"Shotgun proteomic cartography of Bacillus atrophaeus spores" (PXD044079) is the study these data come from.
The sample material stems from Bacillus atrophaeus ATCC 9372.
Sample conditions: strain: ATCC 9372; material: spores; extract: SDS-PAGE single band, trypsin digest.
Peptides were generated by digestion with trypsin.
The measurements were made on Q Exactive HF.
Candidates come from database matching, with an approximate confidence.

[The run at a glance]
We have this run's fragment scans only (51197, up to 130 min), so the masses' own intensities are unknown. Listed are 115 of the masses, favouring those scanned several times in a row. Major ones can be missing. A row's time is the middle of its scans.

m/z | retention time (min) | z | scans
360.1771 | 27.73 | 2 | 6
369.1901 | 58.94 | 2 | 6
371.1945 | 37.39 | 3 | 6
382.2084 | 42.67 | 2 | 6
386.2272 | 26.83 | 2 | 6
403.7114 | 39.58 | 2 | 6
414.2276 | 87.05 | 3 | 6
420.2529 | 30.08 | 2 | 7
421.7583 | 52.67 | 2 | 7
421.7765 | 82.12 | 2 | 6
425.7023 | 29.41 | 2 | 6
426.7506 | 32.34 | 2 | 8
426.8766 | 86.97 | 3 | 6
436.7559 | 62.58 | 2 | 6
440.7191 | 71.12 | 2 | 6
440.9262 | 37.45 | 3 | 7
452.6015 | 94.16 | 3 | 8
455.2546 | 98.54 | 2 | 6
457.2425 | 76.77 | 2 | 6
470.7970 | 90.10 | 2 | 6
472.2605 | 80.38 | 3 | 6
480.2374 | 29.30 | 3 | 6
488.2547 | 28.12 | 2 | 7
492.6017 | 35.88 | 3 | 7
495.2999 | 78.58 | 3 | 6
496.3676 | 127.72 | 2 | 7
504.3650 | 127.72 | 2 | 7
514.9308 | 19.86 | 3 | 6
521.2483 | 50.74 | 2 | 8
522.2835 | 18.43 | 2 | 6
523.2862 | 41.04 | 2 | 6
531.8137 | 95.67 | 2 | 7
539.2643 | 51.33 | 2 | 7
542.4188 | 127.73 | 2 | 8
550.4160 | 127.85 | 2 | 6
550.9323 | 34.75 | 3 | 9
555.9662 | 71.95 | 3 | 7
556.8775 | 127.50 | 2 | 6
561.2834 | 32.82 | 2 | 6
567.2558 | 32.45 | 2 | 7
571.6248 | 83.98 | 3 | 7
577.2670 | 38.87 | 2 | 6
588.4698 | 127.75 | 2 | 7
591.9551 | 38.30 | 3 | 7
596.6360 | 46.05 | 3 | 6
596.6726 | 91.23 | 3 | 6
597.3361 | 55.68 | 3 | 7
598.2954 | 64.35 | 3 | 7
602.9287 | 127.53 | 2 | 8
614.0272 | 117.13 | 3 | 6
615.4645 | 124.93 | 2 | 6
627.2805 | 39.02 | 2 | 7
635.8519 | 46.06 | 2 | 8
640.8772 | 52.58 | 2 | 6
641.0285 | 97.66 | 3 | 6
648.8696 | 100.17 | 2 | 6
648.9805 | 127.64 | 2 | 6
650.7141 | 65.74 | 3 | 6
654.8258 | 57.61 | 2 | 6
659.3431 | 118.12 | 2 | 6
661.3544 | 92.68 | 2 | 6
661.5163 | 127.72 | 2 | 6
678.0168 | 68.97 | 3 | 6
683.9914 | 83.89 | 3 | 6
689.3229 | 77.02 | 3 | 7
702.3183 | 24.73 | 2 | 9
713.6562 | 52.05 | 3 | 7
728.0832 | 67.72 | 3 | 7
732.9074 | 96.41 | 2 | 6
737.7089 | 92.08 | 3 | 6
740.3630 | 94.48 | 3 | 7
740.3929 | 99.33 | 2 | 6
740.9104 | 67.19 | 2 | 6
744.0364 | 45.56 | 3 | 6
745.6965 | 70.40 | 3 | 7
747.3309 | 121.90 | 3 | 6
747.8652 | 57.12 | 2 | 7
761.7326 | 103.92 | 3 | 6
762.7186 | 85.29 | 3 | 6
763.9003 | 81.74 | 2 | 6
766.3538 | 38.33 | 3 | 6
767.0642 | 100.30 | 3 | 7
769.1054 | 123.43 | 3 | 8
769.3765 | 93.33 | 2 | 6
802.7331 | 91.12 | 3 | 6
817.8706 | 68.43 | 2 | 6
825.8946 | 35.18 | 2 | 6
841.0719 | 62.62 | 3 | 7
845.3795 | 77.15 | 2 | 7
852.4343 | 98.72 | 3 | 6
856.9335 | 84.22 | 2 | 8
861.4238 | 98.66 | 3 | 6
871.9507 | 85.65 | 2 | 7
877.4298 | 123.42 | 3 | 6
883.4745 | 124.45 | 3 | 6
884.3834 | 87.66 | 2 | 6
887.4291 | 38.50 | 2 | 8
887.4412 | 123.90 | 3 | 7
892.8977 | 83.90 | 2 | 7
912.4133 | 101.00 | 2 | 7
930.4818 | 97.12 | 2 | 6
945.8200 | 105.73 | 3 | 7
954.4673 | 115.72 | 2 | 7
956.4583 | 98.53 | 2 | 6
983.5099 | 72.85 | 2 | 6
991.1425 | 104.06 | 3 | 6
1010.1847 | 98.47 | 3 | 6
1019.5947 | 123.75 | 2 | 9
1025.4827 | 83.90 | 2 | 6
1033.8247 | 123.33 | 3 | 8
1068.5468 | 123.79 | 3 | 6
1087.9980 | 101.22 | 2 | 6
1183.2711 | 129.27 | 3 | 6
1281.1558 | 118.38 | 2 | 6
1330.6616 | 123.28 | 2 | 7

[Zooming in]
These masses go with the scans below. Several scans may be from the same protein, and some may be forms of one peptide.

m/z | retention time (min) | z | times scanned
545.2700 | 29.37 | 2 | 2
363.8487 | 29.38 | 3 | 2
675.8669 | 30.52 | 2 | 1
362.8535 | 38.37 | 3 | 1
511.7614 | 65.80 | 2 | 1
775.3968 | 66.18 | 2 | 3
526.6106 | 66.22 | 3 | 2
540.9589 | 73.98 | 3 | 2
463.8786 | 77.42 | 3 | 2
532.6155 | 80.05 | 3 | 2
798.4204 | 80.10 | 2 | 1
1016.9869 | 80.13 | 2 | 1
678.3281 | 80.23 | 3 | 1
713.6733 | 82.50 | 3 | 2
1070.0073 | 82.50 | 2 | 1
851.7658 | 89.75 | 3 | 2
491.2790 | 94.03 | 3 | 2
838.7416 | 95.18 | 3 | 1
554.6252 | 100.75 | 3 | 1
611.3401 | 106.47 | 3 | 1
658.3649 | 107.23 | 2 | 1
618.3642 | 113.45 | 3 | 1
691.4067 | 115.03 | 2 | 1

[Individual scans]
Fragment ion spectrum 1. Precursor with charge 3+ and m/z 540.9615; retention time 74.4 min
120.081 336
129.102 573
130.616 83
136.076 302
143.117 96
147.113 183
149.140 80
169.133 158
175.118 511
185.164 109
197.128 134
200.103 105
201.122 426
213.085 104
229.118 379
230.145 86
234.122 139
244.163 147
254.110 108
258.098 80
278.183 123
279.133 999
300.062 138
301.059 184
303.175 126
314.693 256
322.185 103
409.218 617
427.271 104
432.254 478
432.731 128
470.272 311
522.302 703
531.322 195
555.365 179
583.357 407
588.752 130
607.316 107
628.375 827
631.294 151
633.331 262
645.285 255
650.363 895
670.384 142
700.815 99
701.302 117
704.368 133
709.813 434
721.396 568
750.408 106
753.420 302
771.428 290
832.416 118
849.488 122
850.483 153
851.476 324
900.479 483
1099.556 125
Peak assignments: y1 175.118, y2 322.185, y3 409.218, y4 522.302, y5 650.363, y6 721.396, b4 470.272, b5 583.357, b6 670.384, b7 771.428, b8 900.479, b10 1099.556, y5-NH3 633.331, y6-NH3 704.368, y7-H2O 832.416, b7-H2O 753.420, internal-AQ 200.103, internal-LS 201.122, imm(F) 120.081
Peptide: AREILSTEAQLSFR, 99%

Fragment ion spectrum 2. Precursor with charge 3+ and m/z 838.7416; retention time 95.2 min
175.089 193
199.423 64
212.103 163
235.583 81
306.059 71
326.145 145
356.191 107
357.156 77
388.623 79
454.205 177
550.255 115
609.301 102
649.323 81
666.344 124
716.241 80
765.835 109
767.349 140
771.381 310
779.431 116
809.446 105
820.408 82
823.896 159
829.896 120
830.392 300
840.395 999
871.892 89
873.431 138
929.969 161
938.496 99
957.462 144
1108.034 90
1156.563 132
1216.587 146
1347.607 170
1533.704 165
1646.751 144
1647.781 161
Peak assignments: y7 809.446, y8 938.496, y10 1216.587, y11 1347.607, y12 1533.704, y12 2+ 767.349, y13 1646.751, y13 2+ 823.896, y14 2+ 873.431, y15 2+ 929.969, y18 2+ 1108.034, y19 2+ 1156.563, y19 3+ 771.381, a2 175.089, internal-PNN 326.145, internal-NQL 356.191, internal-PNNQ 454.205
Peptide: MAPNNQLVIWMDYEKGDSFKK, 99%

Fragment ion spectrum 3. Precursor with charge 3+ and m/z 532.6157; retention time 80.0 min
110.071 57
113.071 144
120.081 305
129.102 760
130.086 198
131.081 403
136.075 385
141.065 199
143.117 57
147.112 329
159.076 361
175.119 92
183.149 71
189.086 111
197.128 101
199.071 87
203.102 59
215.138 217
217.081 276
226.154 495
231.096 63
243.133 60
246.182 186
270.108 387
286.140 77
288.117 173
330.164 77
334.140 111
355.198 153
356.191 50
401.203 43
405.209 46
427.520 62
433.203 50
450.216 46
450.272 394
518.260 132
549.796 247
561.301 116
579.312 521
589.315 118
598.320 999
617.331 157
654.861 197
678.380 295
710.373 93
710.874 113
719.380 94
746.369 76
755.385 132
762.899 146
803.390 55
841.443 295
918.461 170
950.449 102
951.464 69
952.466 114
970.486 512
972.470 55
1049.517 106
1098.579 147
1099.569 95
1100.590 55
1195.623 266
Peak assignments: y1 147.112, y2 246.182, y3 2+ 197.128, y4 450.272, y5 579.312, y6 678.380, y7 841.443, y8 970.486, y9 1098.579, y9 2+ 549.796, y10 1195.623, y10 2+ 598.320, y11 2+ 654.861, y12 2+ 719.380, y13 2+ 762.899, b2 159.076, b3 288.117, b4 401.203, b7 755.385, b8 918.461, y1-H2O 129.102, y1-NH3 130.086, y5-H2O 561.301, y8-H2O 952.466, y10-H2O 2+ 589.315, y12-H2O 2+ 710.373, y12-NH3 2+ 710.874, b2-H2O 141.065, b3-H2O 270.108, a2 131.081, internal-SE-CO 189.086, internal-SE-H2O 199.071, internal-EL-CO 215.138, internal-SE 217.081, internal-PK 226.154, internal-EL 243.133, internal-VEG 286.140, internal-SEL 330.164, internal-EGF 334.140, internal-PKE 355.198, internal-PKEY 518.260, internal-PKEYV 617.331, internal-PKEYVE 746.369, imm(F) 120.081, imm(Y) 136.075
Peptide: ASELPKEYVEGFVK, 99%

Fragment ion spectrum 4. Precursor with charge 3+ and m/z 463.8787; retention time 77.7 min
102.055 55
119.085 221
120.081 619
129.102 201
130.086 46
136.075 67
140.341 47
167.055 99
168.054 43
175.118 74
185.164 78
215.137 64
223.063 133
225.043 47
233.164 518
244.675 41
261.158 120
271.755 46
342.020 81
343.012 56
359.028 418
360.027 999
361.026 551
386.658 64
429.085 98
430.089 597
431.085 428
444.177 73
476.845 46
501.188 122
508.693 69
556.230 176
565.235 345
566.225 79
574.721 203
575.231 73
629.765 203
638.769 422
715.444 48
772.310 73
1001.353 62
Peak assignments: y7 772.310, y7 2+ 386.658, y8 2+ 444.177, y9 2+ 508.693, y10 2+ 565.235, y11 2+ 638.769, b2 261.158, y1-H2O 129.102, y1-NH3 130.086, y10-H2O 2+ 556.230, y11-H2O 2+ 629.765, a2 233.164, imm(E) 102.055, imm(F) 120.081
Peptide: LFIEDSGELNSK and a calcium ion in place of two protons (+37.947 Da), position not fixed by the fragments, 40%

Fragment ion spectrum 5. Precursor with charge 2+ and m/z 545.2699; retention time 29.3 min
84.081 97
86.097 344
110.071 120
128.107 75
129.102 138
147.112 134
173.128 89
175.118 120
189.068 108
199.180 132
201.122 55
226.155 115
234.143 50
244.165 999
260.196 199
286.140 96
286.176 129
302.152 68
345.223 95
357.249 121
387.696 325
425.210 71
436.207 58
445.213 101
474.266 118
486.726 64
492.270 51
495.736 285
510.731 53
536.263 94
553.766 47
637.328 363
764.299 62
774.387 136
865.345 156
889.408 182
Peak assignments: y1 175.118, y3 345.223, y4 474.266, y5 637.328, y6 774.387, y6 2+ 387.696, y7 889.408, y7 2+ 445.213, y8 2+ 495.736, b2 201.122, y7-H2O 2+ 436.207, y8-H2O 2+ 486.726, a2 173.128, p-H2O 2+ 536.263, imm(L/I) 86.097, imm(H) 110.071
Peptide: VTDHYEGLR, 99%

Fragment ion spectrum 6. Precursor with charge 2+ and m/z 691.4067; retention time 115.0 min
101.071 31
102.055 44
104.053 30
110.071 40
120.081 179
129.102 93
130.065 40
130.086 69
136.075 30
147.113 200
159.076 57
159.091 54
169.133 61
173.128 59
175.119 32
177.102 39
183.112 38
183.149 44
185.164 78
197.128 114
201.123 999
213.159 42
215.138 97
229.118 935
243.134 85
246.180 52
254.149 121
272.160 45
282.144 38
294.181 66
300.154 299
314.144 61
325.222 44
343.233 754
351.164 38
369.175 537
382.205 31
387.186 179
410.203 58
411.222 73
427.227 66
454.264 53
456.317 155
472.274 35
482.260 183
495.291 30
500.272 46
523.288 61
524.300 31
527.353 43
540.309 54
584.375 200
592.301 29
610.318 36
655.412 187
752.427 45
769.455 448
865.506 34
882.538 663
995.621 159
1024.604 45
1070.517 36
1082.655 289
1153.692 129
Peak assignments: y1 147.113, y2 246.180, y3 343.233, y4 456.317, y5 527.353, y6 584.375, y7 655.412, y8 769.455, y9 882.538, y10 995.621, y11 1082.655, y12 1153.692, b2 229.118, b3 300.154, b4 387.186, b5 500.272, y1-H2O 129.102, y1-NH3 130.086, y3-H2O 325.222, y8-NH3 752.427, y9-NH3 865.506, b3-H2O 282.144, b4-H2O 369.175, b5-H2O 482.260, a2 201.123, a3 272.160, a5 472.274, internal-AS 159.076, internal-PV-CO 169.133, internal-PV 197.128, internal-NAGA 314.144
Peptide: DLASILNAGALPVK, 99%

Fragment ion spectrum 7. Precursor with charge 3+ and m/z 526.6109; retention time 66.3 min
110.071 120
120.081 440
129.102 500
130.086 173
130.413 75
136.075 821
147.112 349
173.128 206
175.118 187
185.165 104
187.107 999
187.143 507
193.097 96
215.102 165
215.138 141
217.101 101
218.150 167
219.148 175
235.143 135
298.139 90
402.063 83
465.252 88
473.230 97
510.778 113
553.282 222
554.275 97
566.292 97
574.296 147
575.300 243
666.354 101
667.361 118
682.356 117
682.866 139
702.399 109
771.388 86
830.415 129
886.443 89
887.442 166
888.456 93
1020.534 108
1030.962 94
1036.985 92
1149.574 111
Peak assignments: y1 147.112, y2 218.150, y9 1020.534, y9 2+ 510.778, y10 1149.574, y10 2+ 575.300, y12 2+ 682.356, b2 215.102, y1-H2O 129.102, y1-NH3 130.086, y10-H2O 2+ 566.292, b3-H2O 298.139, a2 187.107, imm(F) 120.081
Peptide: DVTIEGNFKVQEAK, 90%

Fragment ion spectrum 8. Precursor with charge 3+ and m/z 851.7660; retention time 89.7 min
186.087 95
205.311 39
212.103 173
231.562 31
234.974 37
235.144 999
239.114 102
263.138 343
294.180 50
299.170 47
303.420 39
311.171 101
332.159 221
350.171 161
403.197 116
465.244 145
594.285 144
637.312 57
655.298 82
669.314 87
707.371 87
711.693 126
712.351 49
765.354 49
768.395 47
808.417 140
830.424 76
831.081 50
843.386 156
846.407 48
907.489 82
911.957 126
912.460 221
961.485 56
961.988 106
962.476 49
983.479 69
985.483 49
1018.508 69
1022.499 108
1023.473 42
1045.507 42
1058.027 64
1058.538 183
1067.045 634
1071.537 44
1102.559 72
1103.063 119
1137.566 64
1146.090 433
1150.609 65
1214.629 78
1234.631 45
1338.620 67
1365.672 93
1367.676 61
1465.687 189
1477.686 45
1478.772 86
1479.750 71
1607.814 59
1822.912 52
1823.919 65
Peak assignments: y2 294.180, y4 465.244, y5 594.285, y6 707.371, y7 808.417, y8 907.489, y9 1022.499, y10 1150.609, y13 1478.772, y14 1607.814, y16 1822.912, y16 2+ 911.957, y17 2+ 961.485, y18 2+ 1018.508, y19 2+ 1067.045, y20 2+ 1102.559, y21 2+ 1146.090, b2 263.138, b3 350.171, y11-NH3 1234.631, y19-H2O 2+ 1058.027, y19-NH3 2+ 1058.538, y21-NH3 2+ 1137.566, b3-H2O 332.159, b4-H2O 403.197, a2 235.144, internal-PN 212.103, internal-PNV 311.171, internal-PNVSQE 655.298, y16 2+ isotope 912.460, y17 2+ isotope 961.988, y20 2+ isotope 1103.063, y16 isotope 1823.919
Peptide: YVSAPNVSQELNTKDVTIEGNFK, 99%

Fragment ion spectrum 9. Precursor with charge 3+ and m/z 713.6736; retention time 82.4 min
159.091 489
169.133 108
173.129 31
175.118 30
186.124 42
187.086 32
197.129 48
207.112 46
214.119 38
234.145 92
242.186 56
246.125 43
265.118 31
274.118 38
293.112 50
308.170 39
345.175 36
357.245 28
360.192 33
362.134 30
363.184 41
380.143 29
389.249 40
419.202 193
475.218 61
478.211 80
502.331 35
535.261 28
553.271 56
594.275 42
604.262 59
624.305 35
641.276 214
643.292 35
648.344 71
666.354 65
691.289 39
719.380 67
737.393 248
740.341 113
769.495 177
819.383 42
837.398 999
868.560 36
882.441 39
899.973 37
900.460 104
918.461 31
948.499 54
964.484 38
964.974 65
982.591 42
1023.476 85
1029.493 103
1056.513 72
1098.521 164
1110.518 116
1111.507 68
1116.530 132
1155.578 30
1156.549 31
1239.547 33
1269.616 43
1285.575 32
Peak assignments: y2 234.145, y3 363.184, y4 478.211, y5 641.276, y6 740.341, y7 837.398, y7 2+ 419.202, y8 1023.476, y9 1110.518, y10 1239.547, b3 308.170, b6 553.271, b7 666.354, b8 737.393, b9 900.460, b10 1029.493, b11 1116.530, y3-H2O 345.175, y7-H2O 819.383, b6-H2O 535.261, b7-H2O 648.344, b8-H2O 719.380, b8-H2O 2+ 360.192, b9-H2O 882.441, b11-H2O 1098.521, internal-PV-CO 169.133, internal-PV 197.129, internal-SW-CO 246.125, internal-YE-CO 265.118, internal-SW 274.118, internal-YE 293.112, internal-YES-H2O 362.134, internal-YES 380.143, internal-PVYD 475.218, internal-PVYDE 604.262, internal-PVYDES 691.289, imm(W) 159.091
Peptide: LGHTGSIAYESWPVYDESK, 99%

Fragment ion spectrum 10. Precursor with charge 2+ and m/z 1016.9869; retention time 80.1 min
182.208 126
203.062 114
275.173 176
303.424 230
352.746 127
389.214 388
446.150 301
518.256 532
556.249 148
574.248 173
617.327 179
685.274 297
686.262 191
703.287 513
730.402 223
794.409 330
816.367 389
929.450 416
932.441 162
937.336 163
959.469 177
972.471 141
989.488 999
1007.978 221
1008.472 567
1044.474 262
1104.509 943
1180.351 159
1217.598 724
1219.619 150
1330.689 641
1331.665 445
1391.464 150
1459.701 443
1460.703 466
Peak assignments: y3 275.173, y4 389.214, y5 518.256, y6 617.327, y7 730.402, y10 989.488, y11 1104.509, y12 1217.598, y13 1330.689, y14 1459.701, y15 2+ 794.409, y18 2+ 959.469, b4 446.150, b5 574.248, b6 703.287, b7 816.367, b8 929.450, b9 1044.474, y10-NH3 972.471, b6-H2O 685.274, b6-NH3 686.262, p-H2O 2+ 1007.978, p-NH3 2+ 1008.472, y14 isotope 1460.703
Peptide: DTNDKELLDGSDLVENGAK, 99%

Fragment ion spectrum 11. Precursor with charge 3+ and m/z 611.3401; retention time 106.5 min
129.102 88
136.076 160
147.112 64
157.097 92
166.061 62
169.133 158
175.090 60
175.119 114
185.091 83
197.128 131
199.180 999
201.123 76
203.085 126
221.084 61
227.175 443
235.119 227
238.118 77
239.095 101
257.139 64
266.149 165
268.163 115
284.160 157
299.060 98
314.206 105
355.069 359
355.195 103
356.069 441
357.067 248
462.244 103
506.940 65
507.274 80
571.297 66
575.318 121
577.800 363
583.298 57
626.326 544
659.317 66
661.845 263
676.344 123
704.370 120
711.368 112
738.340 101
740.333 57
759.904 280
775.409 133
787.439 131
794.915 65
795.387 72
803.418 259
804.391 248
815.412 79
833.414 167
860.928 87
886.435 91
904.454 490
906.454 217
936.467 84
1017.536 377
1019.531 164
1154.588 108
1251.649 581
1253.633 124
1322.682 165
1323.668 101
Peak assignments: y1 175.119, y3 462.244, y5 704.370, y6 833.414, y7 904.454, y8 1017.536, y9 1154.588, y9 2+ 577.800, y10 1251.649, y10 2+ 626.326, y11 1322.682, y11 2+ 661.845, y13 2+ 759.904, y13 3+ 506.940, y14 2+ 803.418, b2 227.175, b3 314.206, y7-H2O 886.435, y14-NH3 2+ 794.915, a2 199.180, internal-SP-CO 157.097, internal-PV-CO 169.133, internal-SP 185.091, internal-PV 197.128, internal-LS 201.123, internal-PH 235.119, internal-SPV-H2O 266.149, internal-PVA 268.163, internal-SPV 284.160, internal-SPVA 355.195, y13 3+ isotope 507.274
Peptide: LLSPVAPHLAEELWTR, 99%

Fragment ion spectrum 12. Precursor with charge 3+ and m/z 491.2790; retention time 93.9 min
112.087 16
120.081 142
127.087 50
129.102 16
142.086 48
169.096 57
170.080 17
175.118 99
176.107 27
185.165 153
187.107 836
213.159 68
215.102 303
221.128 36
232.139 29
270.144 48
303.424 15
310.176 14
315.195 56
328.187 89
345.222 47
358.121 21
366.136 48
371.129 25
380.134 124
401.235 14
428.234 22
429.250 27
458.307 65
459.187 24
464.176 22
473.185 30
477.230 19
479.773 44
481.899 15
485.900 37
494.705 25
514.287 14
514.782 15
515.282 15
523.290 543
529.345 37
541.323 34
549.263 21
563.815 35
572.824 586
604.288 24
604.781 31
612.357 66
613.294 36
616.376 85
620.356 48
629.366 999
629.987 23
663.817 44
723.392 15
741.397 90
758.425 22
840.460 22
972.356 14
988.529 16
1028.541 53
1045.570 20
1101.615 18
Peak assignments: y1 175.118, y5 2+ 315.195, y6 758.425, y7 2+ 429.250, y8 2+ 479.773, y9 1045.570, y9 2+ 523.290, y10 2+ 572.824, y11 2+ 629.366, b2 215.102, b3 328.187, b5 514.287, y3-NH3 428.234, y4-NH3 541.323, y5-NH3 612.357, y6-NH3 741.397, y7-NH3 840.460, y9-NH3 1028.541, y10-H2O 2+ 563.815, y11-H2O 2+ 620.356, b3-H2O 310.176, a2 187.107, internal-VL-CO 185.165, internal-VL 213.159, imm(R-NH3) 112.087
Peptide: DVLVSTVEALNRR, 99%

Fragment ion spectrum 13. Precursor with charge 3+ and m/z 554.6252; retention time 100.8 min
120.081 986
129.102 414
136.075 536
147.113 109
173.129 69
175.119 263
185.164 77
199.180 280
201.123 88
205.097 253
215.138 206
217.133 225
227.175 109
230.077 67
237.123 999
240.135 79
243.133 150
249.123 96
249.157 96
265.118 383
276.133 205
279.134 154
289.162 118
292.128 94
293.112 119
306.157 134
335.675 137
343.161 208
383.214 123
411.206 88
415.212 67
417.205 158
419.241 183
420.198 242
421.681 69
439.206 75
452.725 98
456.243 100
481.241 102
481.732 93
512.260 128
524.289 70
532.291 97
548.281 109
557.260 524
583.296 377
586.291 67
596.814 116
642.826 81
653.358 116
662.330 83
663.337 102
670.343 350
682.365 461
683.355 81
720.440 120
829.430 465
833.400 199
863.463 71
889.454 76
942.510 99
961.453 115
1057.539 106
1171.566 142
Peak assignments: y1 175.119, y3 383.214, y4 512.260, y5 583.296, y6 682.365, y7 829.430, y7 2+ 415.212, y8 942.510, y9 1057.539, y10 1171.566, y10 2+ 586.291, y11 2+ 642.826, b2 265.118, a2 237.123, internal-IL-CO 199.180, internal-IL 227.175, internal-ND 230.077, internal-LND 343.161, internal-ILND 456.243, imm(F) 120.081, imm(Y) 136.075
Peptide: TYILNDLFVAEHAR, 99%

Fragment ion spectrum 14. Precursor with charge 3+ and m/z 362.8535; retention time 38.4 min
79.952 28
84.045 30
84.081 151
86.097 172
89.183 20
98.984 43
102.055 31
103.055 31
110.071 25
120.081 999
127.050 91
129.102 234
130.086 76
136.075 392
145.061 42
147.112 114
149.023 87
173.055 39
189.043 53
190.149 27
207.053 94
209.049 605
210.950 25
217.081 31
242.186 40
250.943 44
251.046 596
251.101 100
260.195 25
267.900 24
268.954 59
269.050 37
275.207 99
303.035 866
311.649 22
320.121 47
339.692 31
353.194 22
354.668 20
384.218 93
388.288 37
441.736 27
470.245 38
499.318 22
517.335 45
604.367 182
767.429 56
Peak assignments: y1 147.112, y2 275.207, y3 388.288, y4 517.335, y5 604.367, y6 767.429, y6 2+ 384.218, y7 2+ 441.736, y8 2+ 470.245, b3 320.121, y1-H2O 129.102, y1-NH3 130.086, y4-H2O 499.318, internal-GD-CO 145.061, internal-GD 173.055, internal-SE 217.081, internal-IK 242.186, internal-YS 251.101, imm(E-H2O) 84.045, imm(K-NH3) 84.081, imm(L/I) 86.097, imm(E) 102.055, imm(F) 120.081, imm(Y) 136.075
Peptide: FGDYSEIKK, 99%

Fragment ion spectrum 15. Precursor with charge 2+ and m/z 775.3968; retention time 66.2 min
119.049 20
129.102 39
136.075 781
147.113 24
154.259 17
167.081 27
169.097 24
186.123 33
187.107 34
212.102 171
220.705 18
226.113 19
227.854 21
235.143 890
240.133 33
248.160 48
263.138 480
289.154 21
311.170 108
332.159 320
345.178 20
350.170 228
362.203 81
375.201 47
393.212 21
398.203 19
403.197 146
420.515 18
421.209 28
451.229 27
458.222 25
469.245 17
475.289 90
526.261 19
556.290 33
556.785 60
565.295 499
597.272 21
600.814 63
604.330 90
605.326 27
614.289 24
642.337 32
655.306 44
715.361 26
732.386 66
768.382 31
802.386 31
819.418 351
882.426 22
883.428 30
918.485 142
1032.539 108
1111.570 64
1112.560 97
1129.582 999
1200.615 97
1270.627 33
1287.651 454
Compared with scan 8, the neutral mass is about 1003.50 Da lighter. The peaks in common include that scan's b2 and b3. Shifted by that mass, divided by the ion's charge: scan 8's y10 to 147.113 (y1 here), y14 to 604.330 (y5 here), y16 to 819.418 (y7 here), y19 2+ to 565.295 (y10 2+ here), y20 2+ to 600.814 (y11 2+ here).
Peak assignments: y1 147.113, y2 248.160, y3 362.203, y4 475.289, y5 604.330, y6 732.386, y7 819.418, y8 918.485, y9 1032.539, y10 1129.582, y10 2+ 565.295, y11 1200.615, y11 2+ 600.814, y12 1287.651, b2 263.138, b3 350.170, b4 421.209, y1-H2O 129.102, y3-NH3 345.178, y6-NH3 715.361, y7-NH3 802.386, y8-NH3 2+ 451.229, y10-H2O 1111.570, y10-NH3 1112.560, y10-H2O 2+ 556.290, y10-NH3 2+ 556.785, y12-NH3 1270.627, b3-H2O 332.159, b4-H2O 403.197, b6-H2O 614.289, a2 235.143, a4 393.212, internal-AP 169.097, internal-VS 187.107, internal-PN 212.102, internal-PNV 311.170, internal-PNVS 398.203, internal-SQEL 458.222, internal-PNVSQ 526.261, internal-PNVSQE 655.306, imm(Y) 136.075
Peptide: YVSAPNVSQELNTK, 99%

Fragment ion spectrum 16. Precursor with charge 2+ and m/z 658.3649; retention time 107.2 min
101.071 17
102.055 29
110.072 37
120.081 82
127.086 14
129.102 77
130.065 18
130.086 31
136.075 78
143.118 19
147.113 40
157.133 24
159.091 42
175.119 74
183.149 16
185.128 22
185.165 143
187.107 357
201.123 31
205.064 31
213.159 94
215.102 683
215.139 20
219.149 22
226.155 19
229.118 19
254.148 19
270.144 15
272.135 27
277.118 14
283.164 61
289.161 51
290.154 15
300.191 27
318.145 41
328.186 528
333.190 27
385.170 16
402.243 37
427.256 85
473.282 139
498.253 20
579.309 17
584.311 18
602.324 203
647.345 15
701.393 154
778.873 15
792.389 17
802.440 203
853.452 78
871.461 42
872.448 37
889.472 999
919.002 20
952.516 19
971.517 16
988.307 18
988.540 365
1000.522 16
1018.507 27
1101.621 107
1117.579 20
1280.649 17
Relative to scan 12, the neutral mass is about 156.10 Da lighter. The peaks in common include that scan's b2, b3 and y1. Moved by the same mass: that scan's y6 to 602.324 (y5 here), y9 to 889.472 (y8 here).
Peak assignments: y1 175.119, y2 289.161, y3 402.243, y4 473.282, y5 602.324, y6 701.393, y7 802.440, y8 889.472, y9 988.540, y10 1101.621, b2 215.102, b3 328.186, b4 427.256, y2-NH3 272.135, y5-H2O 584.311, y8-H2O 871.461, y8-NH3 872.448, y9-NH3 971.517, a2 187.107, a3 300.191, internal-AL-CO 157.133, internal-AL 185.128, internal-VL-CO 185.165, internal-TV 201.123, internal-VL 213.159, internal-VE 229.118, imm(E) 102.055
Peptide: DVLVSTVEALNR, 99%

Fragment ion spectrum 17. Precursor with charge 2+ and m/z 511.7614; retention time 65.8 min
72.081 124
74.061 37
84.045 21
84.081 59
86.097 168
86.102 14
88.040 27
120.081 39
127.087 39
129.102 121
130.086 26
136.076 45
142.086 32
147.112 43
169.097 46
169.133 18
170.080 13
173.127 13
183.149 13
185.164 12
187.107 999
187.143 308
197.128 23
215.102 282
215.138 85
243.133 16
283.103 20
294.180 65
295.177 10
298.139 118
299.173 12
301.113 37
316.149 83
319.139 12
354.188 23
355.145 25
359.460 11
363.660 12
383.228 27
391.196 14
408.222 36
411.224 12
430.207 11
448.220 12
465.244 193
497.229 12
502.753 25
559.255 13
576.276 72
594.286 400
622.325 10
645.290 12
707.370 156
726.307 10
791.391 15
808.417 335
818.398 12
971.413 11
Compared with scan 8, the neutral mass is about 1530.77 Da lighter. The peaks in common include that scan's y2, y4, y5, y6 and y7.
Peak assignments: y1 147.112, y2 294.180, y3 408.222, y4 465.244, y5 594.286, y6 707.370, y6 2+ 354.188, y7 808.417, b2 215.102, b3 316.149, y1-H2O 129.102, y1-NH3 130.086, y3-NH3 391.196, y4-NH3 448.220, y5-H2O 576.276, y7-NH3 791.391, b3-H2O 298.139, b4-H2O 411.224, a1 88.040, a2 187.107, p-H2O 2+ 502.753, internal-TI-CO 187.143, internal-TI-H2O 197.128, internal-TI 215.138, internal-IE 243.133, internal-EGN-H2O 283.103, internal-EGN 301.113, internal-GNF 319.139, imm(V) 72.081, imm(T) 74.061, imm(E-H2O) 84.045, imm(K-NH3) 84.081, imm(L/I) 86.097, imm(F) 120.081
Peptide: DVTIEGNFK, 99%

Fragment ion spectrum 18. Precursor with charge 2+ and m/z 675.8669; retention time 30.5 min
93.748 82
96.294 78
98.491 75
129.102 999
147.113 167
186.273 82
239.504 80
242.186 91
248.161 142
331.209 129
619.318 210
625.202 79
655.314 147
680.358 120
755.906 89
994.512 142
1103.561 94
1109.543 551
Peak assignments: y1 147.113, y2 248.161, y6 680.358, y9 994.512, y10 1109.543, y11 2+ 619.318, b2 242.186, b10 1103.561, y1-H2O 129.102
Peptide: LKDADKFGEVTK, 99%

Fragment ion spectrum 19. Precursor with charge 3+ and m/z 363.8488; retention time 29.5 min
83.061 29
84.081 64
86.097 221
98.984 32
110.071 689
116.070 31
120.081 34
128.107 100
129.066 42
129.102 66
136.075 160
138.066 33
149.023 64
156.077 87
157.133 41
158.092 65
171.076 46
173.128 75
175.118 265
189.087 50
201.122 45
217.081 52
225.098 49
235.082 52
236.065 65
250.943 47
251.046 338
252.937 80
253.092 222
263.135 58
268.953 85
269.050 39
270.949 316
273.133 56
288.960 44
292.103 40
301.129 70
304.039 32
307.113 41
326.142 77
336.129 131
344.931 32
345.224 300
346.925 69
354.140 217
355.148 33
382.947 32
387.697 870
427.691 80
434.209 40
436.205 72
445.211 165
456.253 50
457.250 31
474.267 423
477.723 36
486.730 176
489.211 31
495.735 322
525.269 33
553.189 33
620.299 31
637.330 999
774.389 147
The same neutral mass as scan 5, at another charge and at about the same time. Shared peaks include scan 5's y1, y3, y4, y5, y6, y6 2+, y7 2+ and y8 2+.
Peak assignments: y1 175.118, y3 345.224, y4 474.267, y5 637.330, y6 774.389, y6 2+ 387.697, y7 2+ 445.211, y8 2+ 495.735, b2 201.122, y1-NH3 158.092, y4-H2O 456.253, y5-NH3 620.299, y7-H2O 2+ 436.205, y8-H2O 2+ 486.730, a2 173.128, internal-TD-CO 189.087, internal-TD 217.081, internal-DH-CO 225.098, internal-DH 253.092, internal-HY-CO 273.133, internal-HY 301.129, internal-TDH-H2O 336.129, internal-TDH 354.140, imm(L/I) 86.097, imm(H) 110.071, imm(Y) 136.075
Peptide: VTDHYEGLR, 99%

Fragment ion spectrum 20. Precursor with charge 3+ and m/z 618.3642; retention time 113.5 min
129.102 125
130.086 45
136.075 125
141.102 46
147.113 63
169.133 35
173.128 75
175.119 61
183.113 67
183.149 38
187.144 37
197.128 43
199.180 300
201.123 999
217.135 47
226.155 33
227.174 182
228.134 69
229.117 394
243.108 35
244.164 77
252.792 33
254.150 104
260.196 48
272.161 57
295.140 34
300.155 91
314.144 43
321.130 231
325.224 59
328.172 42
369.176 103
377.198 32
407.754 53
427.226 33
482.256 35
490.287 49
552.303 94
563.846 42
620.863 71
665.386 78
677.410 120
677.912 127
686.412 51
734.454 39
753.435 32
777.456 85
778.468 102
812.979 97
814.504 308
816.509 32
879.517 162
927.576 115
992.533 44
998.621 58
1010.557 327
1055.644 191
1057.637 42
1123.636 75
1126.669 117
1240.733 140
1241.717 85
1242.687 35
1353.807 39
Against scan 6, this peptide measures about 471.27 Da heavier. The peaks in common include that scan's b2, b3 and y1. Moved by the same mass: that scan's y3 to 814.504 (y7 here), y4 to 927.576 (y8 here), y5 to 998.621 (y9 here), y6 to 1055.644 (y10 here), y7 to 1126.669 (y11 here).
Peak assignments: y1 147.113, y3 377.198, y4 490.287, y7 814.504, y7 2+ 407.754, y8 927.576, y9 998.621, y10 1055.644, y11 1126.669, y11 2+ 563.846, y12 1240.733, y12 2+ 620.863, y13 1353.807, y13 2+ 677.410, y15 2+ 777.456, y16 2+ 812.979, b2 229.117, b3 300.155, y1-H2O 129.102, y1-NH3 130.086, b4-H2O 369.176, b5-H2O 482.256, a2 201.123, a3 272.161, internal-PV-CO 169.133, internal-PV 197.128, internal-LN 228.134, internal-NAG 243.108, internal-NAGA 314.144, internal-PVK 325.224, y13 2+ isotope 677.912
Peptide: DLASILNAGALPVKLTEK, 99%
Probable co-eluting peptide: ILMTLIYELK (2+), giving b2 227.174, y2 260.196, y4 552.303, y5 665.386, y6 778.468, y7 879.517, y8 1010.557, y9 1123.636

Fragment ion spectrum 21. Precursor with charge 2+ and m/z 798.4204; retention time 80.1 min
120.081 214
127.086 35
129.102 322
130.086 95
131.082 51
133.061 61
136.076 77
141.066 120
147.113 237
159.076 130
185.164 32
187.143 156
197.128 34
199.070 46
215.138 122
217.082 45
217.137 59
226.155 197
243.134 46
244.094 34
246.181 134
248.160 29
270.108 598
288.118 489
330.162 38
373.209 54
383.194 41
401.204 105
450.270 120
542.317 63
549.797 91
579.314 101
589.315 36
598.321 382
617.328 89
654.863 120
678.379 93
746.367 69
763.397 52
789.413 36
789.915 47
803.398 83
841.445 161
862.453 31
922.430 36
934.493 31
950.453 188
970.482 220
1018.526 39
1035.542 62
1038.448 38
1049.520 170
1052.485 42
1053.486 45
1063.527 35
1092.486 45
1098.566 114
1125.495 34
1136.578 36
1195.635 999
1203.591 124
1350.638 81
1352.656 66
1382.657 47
The same neutral mass as scan 3, at another charge and at about the same time. Recurring here: that scan's y5, y6, y7, y8, y9 2+, y10, y10 2+ and y11 2+.
Peak assignments: y1 147.113, y2 246.181, y4 450.270, y5 579.314, y6 678.379, y7 841.445, y8 970.482, y9 2+ 549.797, y10 1195.635, y10 2+ 598.321, y11 2+ 654.863, b2 159.076, b3 288.118, b4 401.204, b11 1203.591, y1-H2O 129.102, y1-NH3 130.086, y10-H2O 2+ 589.315, b2-H2O 141.066, b3-H2O 270.108, b4-H2O 383.194, a2 131.082, a4 373.209, p-H2O 2+ 789.413, internal-SE-H2O 199.070, internal-EL-CO 215.138, internal-SE 217.082, internal-PK 226.155, internal-EL 243.134, internal-PKEYV 617.328, internal-PKEYVE 746.367, imm(F) 120.081, imm(Y) 136.076, p-H2O 2+ isotope 789.915
Peptide: ASELPKEYVEGFVK, 99%

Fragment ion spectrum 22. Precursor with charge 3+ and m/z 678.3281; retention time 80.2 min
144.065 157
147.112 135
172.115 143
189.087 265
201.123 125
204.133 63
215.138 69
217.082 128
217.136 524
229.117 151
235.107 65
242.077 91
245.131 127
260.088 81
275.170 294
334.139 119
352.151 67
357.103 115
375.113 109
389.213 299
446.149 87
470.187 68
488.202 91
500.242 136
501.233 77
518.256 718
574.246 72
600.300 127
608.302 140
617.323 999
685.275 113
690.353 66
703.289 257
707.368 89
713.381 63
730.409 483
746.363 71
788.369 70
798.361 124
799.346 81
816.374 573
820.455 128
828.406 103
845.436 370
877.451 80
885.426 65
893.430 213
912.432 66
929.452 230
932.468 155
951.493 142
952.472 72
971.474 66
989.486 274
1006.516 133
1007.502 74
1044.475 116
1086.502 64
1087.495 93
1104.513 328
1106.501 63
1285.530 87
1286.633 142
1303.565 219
Same neutral mass as scan 10, at another charge and at about the same time. Shared peaks include that scan's b9, y3, y4, y5, y6, y7, y10 and y11.
Peak assignments: y1 147.112, y3 275.170, y4 389.213, y5 518.256, y6 617.323, y7 730.409, y8 845.436, y9 932.468, y10 989.486, y11 1104.513, b2 217.082, b4 446.149, b5 574.246, b6 703.289, b6 2+ 352.151, b7 816.374, b8 929.452, b9 1044.475, b12 1303.565, y2-NH3 201.123, y5-H2O 500.242, y5-NH3 501.233, y6-NH3 600.300, y7-NH3 713.381, y8-NH3 828.406, y10-H2O 971.474, y11-H2O 1086.502, y11-NH3 1087.495, b6-H2O 685.275, b7-H2O 798.361, b7-NH3 799.346, b8-NH3 912.432, a2 189.087, internal-LD 229.117, internal-DGS-H2O 242.077, internal-DGS 260.088, internal-DGSD 375.113
Peptide: DTNDKELLDGSDLVENGAK, 99%
Probable co-eluting peptide: MLEDEKPTHMLVAFDAGK (3+), giving y2 204.133, b2 245.131, y6 608.302, y7 707.368, y8 820.455, y9 951.493

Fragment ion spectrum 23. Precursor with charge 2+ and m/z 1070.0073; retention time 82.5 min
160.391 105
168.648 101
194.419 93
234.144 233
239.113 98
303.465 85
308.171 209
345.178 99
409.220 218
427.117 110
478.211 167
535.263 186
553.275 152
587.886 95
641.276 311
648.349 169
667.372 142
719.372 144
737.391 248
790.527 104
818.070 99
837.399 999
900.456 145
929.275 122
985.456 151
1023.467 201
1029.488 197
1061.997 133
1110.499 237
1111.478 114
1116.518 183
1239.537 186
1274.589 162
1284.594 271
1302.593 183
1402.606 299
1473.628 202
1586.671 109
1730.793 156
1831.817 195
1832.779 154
Same neutral mass as scan 9, at another charge and at about the same time. The peaks in common include that scan's b11, y2, y4, y5, y7, y8, y9 and y10.
Peak assignments: y2 234.144, y4 478.211, y5 641.276, y7 837.399, y8 1023.467, y9 1110.499, y10 1239.537, y11 1402.606, y12 1473.628, y15 1730.793, y16 1831.817, b3 308.171, b4 409.220, b6 553.275, b8 737.391, b9 900.456, b10 1029.488, b11 1116.518, b12 1302.593, y3-H2O 345.178, b6-H2O 535.263, b7-H2O 648.349, b8-H2O 719.372, b12-H2O 1284.594, internal-HT 239.113
Peptide: LGHTGSIAYESWPVYDESK, 99%

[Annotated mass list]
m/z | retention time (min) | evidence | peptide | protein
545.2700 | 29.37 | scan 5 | VTDHYEGLR | leuS
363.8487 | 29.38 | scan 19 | VTDHYEGLR | leuS
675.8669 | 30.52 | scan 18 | LKDADKFGEVTK | secD
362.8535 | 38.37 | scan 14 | FGDYSEIKK | Thiol-disulfide oxidoreductase (A0ABM5M0U6)
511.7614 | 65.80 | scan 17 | DVTIEGNFK | secD
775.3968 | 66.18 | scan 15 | YVSAPNVSQELNTK | secD
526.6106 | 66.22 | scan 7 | DVTIEGNFKVQEAK | secD
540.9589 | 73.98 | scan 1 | AREILSTEAQLSFR | secD
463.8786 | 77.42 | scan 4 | LFIEDSGELNSK with a calcium ion in place of two protons (+37.947 Da) (unlocalised) (only a guess) | leuS, if the peptide is right
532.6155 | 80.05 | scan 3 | ASELPKEYVEGFVK | leuS
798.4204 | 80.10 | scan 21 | ASELPKEYVEGFVK | leuS
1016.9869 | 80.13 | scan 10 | DTNDKELLDGSDLVENGAK | secD
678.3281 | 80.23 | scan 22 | DTNDKELLDGSDLVENGAK | secD
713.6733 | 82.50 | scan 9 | LGHTGSIAYESWPVYDESK | leuS
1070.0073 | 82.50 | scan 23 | LGHTGSIAYESWPVYDESK | leuS
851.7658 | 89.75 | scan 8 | YVSAPNVSQELNTKDVTIEGNFK | secD
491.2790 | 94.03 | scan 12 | DVLVSTVEALNRR | secD
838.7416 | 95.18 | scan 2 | MAPNNQLVIWMDYEKGDSFKK | secD
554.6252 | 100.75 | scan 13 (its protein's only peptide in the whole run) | TYILNDLFVAEHAR | N-acetyltransferase (A0ABN3Z7V9) (rests on one peptide)
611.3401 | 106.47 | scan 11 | LLSPVAPHLAEELWTR | leuS
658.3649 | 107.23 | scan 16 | DVLVSTVEALNR | secD
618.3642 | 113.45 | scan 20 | DLASILNAGALPVKLTEK | secD
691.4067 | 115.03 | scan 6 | DLASILNAGALPVK | secD

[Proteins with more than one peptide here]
- Scans 1, 2, 6, 7, 8, 10, 12, 15, 16, 17, 18, 20 and 22: 12 peptides of Multifunctional fusion protein (secD, A0ABN3ZG29). These scans cover residues 59-71, 103-135, 151-162, 167-187 and 196-241 of its 739 residues.
- Scans 3, 5, 9, 11, 19, 21 and 23: 4 peptides of Leucine--tRNA ligase (leuS, A0ABM5M0D6). These scans cover residues 664-672 and 690-738 of its 804 residues. Scan 4 may belong here too.